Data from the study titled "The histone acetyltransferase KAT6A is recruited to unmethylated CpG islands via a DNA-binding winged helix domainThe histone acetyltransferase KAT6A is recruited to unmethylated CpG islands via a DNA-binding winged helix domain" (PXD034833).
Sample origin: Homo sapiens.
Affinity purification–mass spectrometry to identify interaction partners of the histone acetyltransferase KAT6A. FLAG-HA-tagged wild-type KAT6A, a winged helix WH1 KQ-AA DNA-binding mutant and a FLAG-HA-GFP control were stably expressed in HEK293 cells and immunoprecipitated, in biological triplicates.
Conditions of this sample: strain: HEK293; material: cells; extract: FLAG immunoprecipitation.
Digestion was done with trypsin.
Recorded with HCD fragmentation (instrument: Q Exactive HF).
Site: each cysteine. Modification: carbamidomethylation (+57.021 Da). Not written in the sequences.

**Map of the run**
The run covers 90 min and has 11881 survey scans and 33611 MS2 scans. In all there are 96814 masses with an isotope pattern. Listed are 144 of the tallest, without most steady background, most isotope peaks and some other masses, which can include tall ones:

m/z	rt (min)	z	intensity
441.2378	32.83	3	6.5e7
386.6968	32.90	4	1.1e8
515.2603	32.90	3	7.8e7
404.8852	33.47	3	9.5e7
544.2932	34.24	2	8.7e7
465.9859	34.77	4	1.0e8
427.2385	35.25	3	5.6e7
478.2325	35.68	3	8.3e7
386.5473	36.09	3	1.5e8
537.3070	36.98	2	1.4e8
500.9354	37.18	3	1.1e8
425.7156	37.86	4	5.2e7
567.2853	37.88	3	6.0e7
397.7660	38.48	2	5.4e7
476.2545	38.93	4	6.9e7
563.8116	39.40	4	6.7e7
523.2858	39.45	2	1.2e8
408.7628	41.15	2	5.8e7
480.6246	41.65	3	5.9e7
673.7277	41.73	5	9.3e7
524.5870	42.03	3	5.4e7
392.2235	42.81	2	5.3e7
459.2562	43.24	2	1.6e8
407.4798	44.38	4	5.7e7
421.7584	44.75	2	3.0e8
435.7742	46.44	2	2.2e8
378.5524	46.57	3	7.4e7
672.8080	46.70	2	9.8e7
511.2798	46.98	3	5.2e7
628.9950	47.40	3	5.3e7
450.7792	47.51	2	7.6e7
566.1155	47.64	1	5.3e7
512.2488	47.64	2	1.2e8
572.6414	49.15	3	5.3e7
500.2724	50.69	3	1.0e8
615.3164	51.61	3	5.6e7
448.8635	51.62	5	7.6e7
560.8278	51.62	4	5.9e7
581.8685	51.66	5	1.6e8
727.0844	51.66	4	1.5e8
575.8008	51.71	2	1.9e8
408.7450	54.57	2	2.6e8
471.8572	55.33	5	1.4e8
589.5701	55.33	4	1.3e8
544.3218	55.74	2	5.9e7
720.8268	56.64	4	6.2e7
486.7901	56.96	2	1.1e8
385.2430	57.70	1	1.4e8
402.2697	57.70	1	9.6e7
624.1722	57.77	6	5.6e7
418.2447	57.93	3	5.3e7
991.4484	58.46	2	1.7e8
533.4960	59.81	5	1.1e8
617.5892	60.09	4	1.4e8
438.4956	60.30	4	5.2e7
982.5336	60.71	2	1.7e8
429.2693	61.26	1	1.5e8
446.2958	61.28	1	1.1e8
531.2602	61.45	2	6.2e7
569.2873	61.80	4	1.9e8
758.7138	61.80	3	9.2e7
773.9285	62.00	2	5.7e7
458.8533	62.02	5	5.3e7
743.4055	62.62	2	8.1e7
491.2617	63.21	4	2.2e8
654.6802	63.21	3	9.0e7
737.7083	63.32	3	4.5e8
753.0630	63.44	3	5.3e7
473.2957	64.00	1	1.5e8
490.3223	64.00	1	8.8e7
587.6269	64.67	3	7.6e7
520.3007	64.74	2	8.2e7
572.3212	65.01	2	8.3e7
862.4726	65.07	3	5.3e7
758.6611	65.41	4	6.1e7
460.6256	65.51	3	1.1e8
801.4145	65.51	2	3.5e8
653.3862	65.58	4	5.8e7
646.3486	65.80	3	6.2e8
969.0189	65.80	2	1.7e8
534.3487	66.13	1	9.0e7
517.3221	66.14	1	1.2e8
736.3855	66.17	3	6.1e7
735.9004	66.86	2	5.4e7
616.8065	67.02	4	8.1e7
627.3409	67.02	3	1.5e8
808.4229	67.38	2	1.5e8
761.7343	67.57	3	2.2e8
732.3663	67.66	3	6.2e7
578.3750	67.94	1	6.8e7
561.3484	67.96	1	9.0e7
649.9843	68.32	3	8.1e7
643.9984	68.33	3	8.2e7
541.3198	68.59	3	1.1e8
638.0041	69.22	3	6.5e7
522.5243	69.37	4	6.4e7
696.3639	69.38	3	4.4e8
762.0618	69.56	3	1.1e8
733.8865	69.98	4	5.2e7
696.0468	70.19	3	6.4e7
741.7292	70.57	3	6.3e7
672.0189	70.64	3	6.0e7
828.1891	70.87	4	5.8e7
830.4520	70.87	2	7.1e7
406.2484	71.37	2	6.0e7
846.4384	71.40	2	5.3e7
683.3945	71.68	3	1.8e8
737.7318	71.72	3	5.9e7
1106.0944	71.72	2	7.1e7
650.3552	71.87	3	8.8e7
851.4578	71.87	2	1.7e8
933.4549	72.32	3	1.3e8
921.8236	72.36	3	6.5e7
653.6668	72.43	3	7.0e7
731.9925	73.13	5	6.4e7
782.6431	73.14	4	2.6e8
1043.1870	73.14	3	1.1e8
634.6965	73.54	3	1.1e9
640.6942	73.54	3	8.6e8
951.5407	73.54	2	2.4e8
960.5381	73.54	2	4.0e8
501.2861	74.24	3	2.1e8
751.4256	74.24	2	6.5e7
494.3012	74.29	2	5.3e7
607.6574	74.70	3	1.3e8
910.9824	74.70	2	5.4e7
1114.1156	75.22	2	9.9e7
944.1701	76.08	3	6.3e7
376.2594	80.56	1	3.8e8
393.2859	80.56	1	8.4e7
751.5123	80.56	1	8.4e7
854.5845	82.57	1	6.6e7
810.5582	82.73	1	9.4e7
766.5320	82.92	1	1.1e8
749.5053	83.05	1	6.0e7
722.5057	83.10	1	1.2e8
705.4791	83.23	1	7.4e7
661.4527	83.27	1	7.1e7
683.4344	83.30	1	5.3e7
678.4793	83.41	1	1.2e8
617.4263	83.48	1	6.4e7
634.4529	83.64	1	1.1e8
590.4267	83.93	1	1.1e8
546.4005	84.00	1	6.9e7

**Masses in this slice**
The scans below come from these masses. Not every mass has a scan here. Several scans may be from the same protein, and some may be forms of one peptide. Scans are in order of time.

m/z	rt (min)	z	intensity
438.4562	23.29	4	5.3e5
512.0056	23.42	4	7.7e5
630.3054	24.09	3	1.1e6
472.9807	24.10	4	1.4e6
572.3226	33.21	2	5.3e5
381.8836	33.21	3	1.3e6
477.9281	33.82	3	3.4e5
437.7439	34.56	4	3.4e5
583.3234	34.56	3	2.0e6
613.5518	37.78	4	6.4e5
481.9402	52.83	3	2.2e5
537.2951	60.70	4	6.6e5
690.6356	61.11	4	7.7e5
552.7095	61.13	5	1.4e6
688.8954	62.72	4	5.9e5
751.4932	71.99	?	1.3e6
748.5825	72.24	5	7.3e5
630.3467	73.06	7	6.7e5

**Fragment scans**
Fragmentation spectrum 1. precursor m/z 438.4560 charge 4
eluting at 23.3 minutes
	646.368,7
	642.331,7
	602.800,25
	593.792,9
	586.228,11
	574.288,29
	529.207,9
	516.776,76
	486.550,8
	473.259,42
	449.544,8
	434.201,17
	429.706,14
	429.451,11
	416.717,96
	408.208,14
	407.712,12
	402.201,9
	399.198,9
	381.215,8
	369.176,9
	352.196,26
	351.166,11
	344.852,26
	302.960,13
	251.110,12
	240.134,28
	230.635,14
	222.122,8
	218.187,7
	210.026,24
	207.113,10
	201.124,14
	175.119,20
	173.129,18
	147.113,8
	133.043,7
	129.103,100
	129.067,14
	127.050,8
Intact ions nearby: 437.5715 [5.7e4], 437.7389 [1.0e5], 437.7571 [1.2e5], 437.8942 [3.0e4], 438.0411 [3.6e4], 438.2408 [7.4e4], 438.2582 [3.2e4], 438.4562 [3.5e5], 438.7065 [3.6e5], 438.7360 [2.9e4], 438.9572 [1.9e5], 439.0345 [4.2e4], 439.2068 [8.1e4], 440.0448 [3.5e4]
Proposed peptides:
* EKECGDSLEKDRER, probability 0.99
From: MAX gene-associated protein (MGA, Q8IWI9)
Explained peaks: 133.04 = C(cam) immonium; 173.13 = internal-SL-CO; 175.12 = y1; 201.12 = internal-SL; 222.12 = y3-NH3++; 230.64 = y3++; 240.13 = b2-H2O; 344.85 = y8+++; 352.20 = y5++; 369.18 = b3-H2O; 402.20 = y10+++; 407.71 = y6-H2O++; 408.21 = y6-NH3++; 416.72 = y6++; 434.20 = precursor-NH3++++; 473.26 = y7++; 516.78 = y8++; 529.21 = b4-H2O; 574.29 = y9++; 586.23 = b5-H2O; 593.79 = y10-H2O++; 602.80 = y10++

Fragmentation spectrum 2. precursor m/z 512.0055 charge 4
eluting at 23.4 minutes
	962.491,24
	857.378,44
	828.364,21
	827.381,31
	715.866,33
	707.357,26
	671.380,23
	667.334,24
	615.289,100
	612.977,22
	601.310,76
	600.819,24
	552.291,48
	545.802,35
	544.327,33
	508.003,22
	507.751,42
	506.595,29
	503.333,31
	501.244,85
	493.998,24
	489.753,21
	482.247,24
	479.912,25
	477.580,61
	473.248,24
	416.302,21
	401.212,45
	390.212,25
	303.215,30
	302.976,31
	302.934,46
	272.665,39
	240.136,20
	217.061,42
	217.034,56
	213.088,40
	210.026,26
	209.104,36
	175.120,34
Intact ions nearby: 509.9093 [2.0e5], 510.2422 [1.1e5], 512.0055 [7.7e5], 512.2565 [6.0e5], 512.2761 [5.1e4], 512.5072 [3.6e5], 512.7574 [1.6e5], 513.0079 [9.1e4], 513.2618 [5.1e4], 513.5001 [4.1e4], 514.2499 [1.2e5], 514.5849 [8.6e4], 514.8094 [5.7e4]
Proposed peptides:
* RESQNPDQKDETNSIKR, probability 0.99
From: MAX gene-associated protein (MGA, Q8IWI9)
Explained peaks: 175.12 = y1; 213.09 = internal-PD; 303.22 = y2; 416.30 = y3; 473.25 = a4; 477.58 = y12+++; 501.24 = b4; 503.33 = y4; 507.75 = precursor-NH3++++; 508.00 = precursor-NH3++++ isotope; 545.80 = y9++; 600.82 = y10-H2O++; 601.31 = y10-NH3++; 615.29 = b5; 667.33 = y11++; 707.36 = y12-NH3++; 715.87 = y12++; 827.38 = b7; 962.49 = y8

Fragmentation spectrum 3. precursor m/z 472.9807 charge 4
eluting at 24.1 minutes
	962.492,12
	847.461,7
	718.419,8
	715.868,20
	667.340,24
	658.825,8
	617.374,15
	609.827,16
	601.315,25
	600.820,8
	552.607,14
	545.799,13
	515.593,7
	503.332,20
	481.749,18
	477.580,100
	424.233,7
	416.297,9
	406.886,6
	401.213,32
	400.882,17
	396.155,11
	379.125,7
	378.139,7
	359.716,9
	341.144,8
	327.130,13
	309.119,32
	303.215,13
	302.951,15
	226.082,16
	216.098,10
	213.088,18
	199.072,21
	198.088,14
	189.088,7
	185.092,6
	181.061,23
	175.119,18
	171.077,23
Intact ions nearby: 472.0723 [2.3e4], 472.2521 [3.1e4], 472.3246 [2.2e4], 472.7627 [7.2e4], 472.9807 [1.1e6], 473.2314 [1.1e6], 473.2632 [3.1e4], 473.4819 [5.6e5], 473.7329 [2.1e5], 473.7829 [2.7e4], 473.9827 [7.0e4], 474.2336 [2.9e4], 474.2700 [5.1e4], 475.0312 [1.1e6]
Compared with scan 2, this peptide measures about 156.10 Da lighter. The peaks in common include scan 2's y2, y3, y4, y8, y9++, y11++, y12++ and y12+++.
Proposed peptides:
* ESQNPDQKDETNSIKR, probability 0.99
From: MAX gene-associated protein (MGA, Q8IWI9)
Explained peaks: 175.12 = y1; 185.09 = internal-PD-CO; 189.09 = a2; 198.09 = internal-SQ-H2O; 199.07 = b2-H2O; 213.09 = internal-PD; 216.10 = internal-SQ; 303.22 = y2; 327.13 = b3-H2O; 341.14 = internal-PDQ; 359.72 = y6++; 406.89 = y10+++; 416.30 = y3; 424.23 = y7++; 477.58 = y12+++; 481.75 = y8++; 503.33 = y4; 515.59 = y13+++; 545.80 = y9++; 600.82 = y10-H2O++; 601.32 = y10-NH3++; 609.83 = y10++; 617.37 = y5; 658.83 = y11-NH3++; 667.34 = y11++; 715.87 = y12++; 718.42 = y6; 847.46 = y7; 962.49 = y8

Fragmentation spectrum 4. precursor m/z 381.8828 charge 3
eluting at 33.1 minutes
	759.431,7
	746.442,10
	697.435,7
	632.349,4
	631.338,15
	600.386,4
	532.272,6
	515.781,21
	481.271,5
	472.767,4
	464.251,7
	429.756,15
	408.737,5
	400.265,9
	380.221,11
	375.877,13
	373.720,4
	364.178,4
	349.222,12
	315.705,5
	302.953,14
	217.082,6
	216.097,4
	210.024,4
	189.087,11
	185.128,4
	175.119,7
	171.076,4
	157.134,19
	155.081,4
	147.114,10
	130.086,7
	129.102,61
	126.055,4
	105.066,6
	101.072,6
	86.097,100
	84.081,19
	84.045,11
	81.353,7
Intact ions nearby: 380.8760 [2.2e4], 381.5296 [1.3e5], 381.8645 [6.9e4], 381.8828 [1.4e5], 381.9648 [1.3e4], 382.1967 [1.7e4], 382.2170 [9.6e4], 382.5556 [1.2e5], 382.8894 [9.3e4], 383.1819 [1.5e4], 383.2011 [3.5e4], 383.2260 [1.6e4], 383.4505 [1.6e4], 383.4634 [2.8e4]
Proposed peptides:
* LGDVKVEQQK, probability 0.99
From: MAX gene-associated protein (MGA, Q8IWI9)
Explained peaks: 84.05 = E-H2O immonium; 84.08 = K-NH3 immonium; 86.10 = L/I immonium; 101.07 = Q immonium; 129.10 = y1-H2O; 130.09 = y1-NH3; 147.11 = y1; 375.88 = precursor-H2O+++; 380.22 = y6++; 429.76 = y7++; 515.78 = y9++; 532.27 = y4; 631.34 = y5; 759.43 = y6

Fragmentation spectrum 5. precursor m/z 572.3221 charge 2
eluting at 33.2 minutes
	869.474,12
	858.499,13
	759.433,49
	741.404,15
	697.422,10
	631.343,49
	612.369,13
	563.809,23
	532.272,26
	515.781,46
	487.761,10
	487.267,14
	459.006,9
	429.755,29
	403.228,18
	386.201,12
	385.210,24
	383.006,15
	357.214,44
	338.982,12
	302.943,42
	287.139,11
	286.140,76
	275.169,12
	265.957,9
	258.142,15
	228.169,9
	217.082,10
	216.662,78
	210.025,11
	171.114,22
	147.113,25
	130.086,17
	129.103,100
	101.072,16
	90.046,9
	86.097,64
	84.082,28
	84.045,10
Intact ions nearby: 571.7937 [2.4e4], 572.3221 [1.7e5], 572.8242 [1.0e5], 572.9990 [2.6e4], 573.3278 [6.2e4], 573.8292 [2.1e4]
The same neutral mass as scan 4, in a different charge state and at about the same time. Shared peaks include that scan's y1, y4, y5, y6, y7++ and y9++.
Proposed peptides:
* LGDVKVEQQK, probability 0.99
From: MAX gene-associated protein (MGA, Q8IWI9)
Explained peaks: 84.05 = E-H2O immonium; 84.08 = K-NH3 immonium; 86.10 = L/I immonium; 101.07 = Q immonium; 129.10 = y1-H2O; 130.09 = y1-NH3; 147.11 = y1; 171.11 = b2; 228.17 = internal-VK; 258.14 = a3; 275.17 = y2; 286.14 = b3; 357.21 = a4; 385.21 = b4; 386.20 = y3-NH3; 403.23 = y3; 429.76 = y7++; 487.27 = y8++; 515.78 = y9++; 532.27 = y4; 563.81 = precursor-NH3++; 612.37 = b6; 631.34 = y5; 741.40 = b7; 759.43 = y6; 858.50 = y7; 869.47 = b8

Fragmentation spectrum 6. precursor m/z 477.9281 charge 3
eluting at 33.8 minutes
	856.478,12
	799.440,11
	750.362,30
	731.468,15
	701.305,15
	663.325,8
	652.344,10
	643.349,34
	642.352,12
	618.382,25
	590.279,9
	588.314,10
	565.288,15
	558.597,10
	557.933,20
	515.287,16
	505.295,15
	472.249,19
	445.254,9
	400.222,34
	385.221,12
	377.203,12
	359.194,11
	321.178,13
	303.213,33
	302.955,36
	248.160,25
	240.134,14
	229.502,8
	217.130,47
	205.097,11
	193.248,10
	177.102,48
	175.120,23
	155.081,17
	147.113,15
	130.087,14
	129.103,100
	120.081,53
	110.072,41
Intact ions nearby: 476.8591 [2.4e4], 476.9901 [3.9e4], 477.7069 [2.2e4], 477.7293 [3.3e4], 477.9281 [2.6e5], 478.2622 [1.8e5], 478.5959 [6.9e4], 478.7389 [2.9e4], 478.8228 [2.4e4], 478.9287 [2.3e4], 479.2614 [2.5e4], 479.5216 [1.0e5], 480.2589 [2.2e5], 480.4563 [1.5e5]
Proposed peptides:
* KEADEQLIKETK, probability 0.99
From: MAX gene-associated protein (MGA, Q8IWI9)
Explained peaks: 129.10 = y1-H2O; 130.09 = y1-NH3; 147.11 = y1; 240.13 = b2-H2O; 248.16 = y2; 359.19 = y3-H2O; 377.20 = y3; 472.25 = precursor-NH3+++; 505.30 = y4; 618.38 = y5; 652.34 = y11++; 701.31 = b6; 731.47 = y6

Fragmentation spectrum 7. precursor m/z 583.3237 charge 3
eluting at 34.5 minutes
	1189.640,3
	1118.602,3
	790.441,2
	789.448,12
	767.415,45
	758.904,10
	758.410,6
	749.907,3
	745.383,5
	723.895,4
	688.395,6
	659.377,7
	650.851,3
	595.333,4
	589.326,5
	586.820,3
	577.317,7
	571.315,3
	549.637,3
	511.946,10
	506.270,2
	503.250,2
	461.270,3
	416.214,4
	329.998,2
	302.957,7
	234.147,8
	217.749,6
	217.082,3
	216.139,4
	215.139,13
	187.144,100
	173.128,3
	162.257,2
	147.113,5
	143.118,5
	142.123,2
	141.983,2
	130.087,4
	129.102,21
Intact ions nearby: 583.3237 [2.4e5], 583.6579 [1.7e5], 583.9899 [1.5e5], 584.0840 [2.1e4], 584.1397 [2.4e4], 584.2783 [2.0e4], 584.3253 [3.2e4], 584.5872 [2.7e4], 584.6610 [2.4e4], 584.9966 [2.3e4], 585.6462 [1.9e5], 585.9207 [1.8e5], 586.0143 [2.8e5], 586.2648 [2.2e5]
Proposed peptides:
* TISEKASNKTVQNLSK, probability 0.99
From: MAX gene-associated protein (MGA, Q8IWI9)
Explained peaks: 129.10 = y1-H2O; 130.09 = y1-NH3; 147.11 = y1; 187.14 = a2; 215.14 = b2; 217.08 = internal-SE; 234.15 = y2; 416.21 = b8++; 461.27 = y4; 511.95 = y14+++; 549.64 = y15+++; 571.32 = y5-H2O; 577.32 = precursor-H2O+++; 586.82 = y11-NH3++; 589.33 = y5; 595.33 = y11++; 659.38 = y12++; 688.40 = y6; 723.90 = y13++; 758.41 = y14-H2O++; 758.90 = y14-NH3++; 767.42 = y14++; 789.45 = y7; 1118.60 = y10; 1189.64 = y11

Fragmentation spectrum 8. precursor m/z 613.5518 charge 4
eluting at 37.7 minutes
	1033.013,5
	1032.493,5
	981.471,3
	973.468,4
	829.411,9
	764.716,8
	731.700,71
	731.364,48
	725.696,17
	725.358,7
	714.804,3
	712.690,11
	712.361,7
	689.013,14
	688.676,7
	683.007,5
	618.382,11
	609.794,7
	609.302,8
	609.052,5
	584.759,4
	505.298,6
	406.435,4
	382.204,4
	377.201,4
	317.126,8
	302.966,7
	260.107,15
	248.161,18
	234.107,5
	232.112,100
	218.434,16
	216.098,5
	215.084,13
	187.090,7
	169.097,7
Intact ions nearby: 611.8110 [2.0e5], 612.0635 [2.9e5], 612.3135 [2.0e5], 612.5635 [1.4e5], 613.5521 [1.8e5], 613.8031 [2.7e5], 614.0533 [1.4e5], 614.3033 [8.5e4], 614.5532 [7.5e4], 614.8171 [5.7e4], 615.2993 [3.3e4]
Against scan 6, the neutral mass is about 1019.42 Da heavier. The peaks in common include that scan's y2, y3, y4 and y5.
Proposed peptides:
* CVGASQECKKEADEQLIKETK, probability 0.90
From: MAX gene-associated protein (MGA, Q8IWI9)
Explained peaks: 216.10 = internal-SQ; 232.11 = a2; 248.16 = y2; 260.11 = b2; 317.13 = b3; 377.20 = y3; 505.30 = y4; 609.05 = precursor-H2O++++; 609.30 = precursor-NH3++++; 618.38 = y5; 688.68 = y17+++; 689.01 = y17+++ isotope; 712.36 = y18+++; 712.69 = y18+++ isotope; 731.36 = y19+++; 731.70 = y19+++ isotope

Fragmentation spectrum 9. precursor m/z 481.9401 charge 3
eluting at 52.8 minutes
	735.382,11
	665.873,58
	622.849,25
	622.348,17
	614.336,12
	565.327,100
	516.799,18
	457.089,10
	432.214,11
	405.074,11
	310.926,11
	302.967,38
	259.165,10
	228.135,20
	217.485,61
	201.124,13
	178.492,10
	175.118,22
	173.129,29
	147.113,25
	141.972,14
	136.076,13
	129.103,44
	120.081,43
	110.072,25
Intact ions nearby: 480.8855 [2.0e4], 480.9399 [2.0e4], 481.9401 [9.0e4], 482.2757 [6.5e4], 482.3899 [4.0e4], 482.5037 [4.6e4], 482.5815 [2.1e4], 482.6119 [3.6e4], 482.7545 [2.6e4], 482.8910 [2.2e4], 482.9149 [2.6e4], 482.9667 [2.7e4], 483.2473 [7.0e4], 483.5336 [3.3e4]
Proposed peptides:
* ISNPSAFSIVPRR, probability 0.90
From: MAX gene-associated protein (MGA, Q8IWI9)
Explained peaks: 120.08 = F immonium; 173.13 = a2; 175.12 = y1; 201.12 = b2; 516.80 = y9++; 565.33 = y10++; 622.35 = y11++; 622.85 = y11++ isotope

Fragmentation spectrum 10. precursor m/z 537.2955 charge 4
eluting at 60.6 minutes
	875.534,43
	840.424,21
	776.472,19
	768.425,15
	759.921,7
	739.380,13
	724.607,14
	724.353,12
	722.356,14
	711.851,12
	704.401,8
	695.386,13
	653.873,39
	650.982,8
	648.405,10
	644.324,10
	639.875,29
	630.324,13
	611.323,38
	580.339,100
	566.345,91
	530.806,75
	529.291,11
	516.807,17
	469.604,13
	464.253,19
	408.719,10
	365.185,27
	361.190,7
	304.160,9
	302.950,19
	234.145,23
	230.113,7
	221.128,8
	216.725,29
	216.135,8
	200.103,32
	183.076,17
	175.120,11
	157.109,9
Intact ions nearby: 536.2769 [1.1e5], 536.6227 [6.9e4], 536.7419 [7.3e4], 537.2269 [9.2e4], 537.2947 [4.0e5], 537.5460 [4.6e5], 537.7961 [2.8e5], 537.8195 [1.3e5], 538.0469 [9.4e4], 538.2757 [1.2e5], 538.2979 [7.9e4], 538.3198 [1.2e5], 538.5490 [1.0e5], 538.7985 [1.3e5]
Proposed peptides:
* RPIAARPSPGGVFTQFVMSK, probability 0.90
From: MAX gene-associated protein (MGA, Q8IWI9)
Explained peaks: 175.12 = b3-H2O++; 216.14 = y2-H2O; 230.11 = internal-TQ; 234.15 = y2; 361.19 = y6-H2O++; 365.19 = y3; 464.25 = y4; 530.81 = b11++; 580.34 = b12++; 611.32 = y5; 653.87 = b13++; 695.39 = b14-H2O++; 704.40 = b14++; 722.36 = y6-NH3; 739.38 = y6; 768.43 = b15++; 840.42 = y7

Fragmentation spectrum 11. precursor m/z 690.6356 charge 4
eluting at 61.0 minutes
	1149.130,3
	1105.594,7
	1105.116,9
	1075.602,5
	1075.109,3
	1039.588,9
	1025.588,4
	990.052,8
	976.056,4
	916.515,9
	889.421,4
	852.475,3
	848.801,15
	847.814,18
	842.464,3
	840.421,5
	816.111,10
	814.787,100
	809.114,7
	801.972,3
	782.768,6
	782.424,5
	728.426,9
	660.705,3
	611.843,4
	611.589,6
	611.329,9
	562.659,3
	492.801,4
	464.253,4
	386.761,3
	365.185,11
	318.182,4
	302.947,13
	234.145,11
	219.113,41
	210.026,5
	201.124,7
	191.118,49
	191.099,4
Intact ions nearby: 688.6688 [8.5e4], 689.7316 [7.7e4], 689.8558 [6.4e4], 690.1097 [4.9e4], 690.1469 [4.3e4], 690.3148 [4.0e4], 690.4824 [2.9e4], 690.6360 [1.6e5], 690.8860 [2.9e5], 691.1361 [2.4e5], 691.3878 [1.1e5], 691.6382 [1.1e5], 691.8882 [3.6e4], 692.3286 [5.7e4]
Against scan 10, the neutral mass is about 613.36 Da heavier. Recurring here: scan 10's y2, y3, y4, y5 and y7. Shifted by that mass, divided by the ion's charge: that scan's b15++ to 1075.11 (b21++ here).
Proposed peptides:
* AFVPAKRPIAARPSPGGVFTQFVMSK, probability 0.90
From: MAX gene-associated protein (MGA, Q8IWI9)
Explained peaks: 191.12 = a2; 219.11 = b2; 234.15 = y2; 318.18 = b3; 365.19 = y3; 464.25 = y4; 611.33 = y5; 782.42 = y22+++; 814.79 = y23+++; 840.42 = y7; 847.81 = y24+++; 1075.11 = b21++; 1075.60 = b21++ isotope

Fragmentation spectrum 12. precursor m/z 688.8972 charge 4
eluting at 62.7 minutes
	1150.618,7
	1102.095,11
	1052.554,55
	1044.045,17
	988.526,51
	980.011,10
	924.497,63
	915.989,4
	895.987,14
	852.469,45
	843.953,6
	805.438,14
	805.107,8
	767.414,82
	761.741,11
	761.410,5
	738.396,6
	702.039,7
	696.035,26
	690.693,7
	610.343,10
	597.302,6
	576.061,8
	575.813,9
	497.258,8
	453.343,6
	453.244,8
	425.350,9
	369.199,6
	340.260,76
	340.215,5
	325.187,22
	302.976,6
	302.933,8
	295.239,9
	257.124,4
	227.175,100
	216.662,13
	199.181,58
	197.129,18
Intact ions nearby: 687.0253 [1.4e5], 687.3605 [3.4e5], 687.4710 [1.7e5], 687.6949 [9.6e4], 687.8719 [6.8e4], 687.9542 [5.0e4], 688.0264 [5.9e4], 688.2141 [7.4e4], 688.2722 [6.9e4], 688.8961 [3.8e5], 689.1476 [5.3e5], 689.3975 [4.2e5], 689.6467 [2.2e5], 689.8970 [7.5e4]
Proposed peptides:
* LLLIPVQQGSPTLRPVSNTQLQGHR, probability 0.99
From: MAX gene-associated protein (MGA, Q8IWI9)
Explained peaks: 197.13 = internal-PV; 199.18 = a2; 227.18 = b2; 257.12 = internal-QQ; 325.19 = internal-PVQ; 340.26 = b3; 369.20 = y3; 425.35 = a4; 453.24 = internal-PVQQ; 453.34 = b4; 497.26 = y4; 597.30 = internal-PVQQGS; 610.34 = y5; 702.04 = y19+++; 738.40 = y6; 767.41 = y21+++; 805.11 = y22+++; 805.44 = y22+++ isotope; 843.95 = y15-NH3++; 852.47 = y15++; 895.99 = y16++; 915.99 = y17-NH3++; 924.50 = y17++; 980.01 = y18-NH3++; 988.53 = y18++; 1044.05 = y19-NH3++; 1052.55 = y19++; 1102.10 = y20++; 1150.62 = y21++

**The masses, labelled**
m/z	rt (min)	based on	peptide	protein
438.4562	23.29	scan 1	EKECGDSLEKDRER	MGA
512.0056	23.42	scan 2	RESQNPDQKDETNSIKR	MGA
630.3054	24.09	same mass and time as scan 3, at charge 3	ESQNPDQKDETNSIKR	MGA
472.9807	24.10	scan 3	ESQNPDQKDETNSIKR	MGA
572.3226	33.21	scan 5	LGDVKVEQQK	MGA
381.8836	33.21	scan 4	LGDVKVEQQK	MGA
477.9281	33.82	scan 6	KEADEQLIKETK	MGA
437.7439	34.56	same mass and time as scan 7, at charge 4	TISEKASNKTVQNLSK	MGA
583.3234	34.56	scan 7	TISEKASNKTVQNLSK	MGA
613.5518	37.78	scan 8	CVGASQECKKEADEQLIKETK	MGA
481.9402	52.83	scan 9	ISNPSAFSIVPRR	MGA
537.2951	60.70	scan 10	RPIAARPSPGGVFTQFVMSK	MGA
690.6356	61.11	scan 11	AFVPAKRPIAARPSPGGVFTQFVMSK	MGA
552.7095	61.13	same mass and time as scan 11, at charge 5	AFVPAKRPIAARPSPGGVFTQFVMSK	MGA
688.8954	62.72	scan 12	LLLIPVQQGSPTLRPVSNTQLQGHR	MGA
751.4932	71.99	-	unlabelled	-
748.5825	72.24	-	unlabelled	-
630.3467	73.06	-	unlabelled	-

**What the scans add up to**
- Scans 1, 2, 3, 4, 5, 6, 7, 8, 9, 10, 11 and 12: 11 peptides of MAX gene-associated protein (MGA, Q8IWI9). These scans cover residues 1520-1545, 1762-1786, 1970-1986, 2088-2103, 2109-2118, 2160-2173, 2186-2206 and 2247-2259 of its 3065 residues.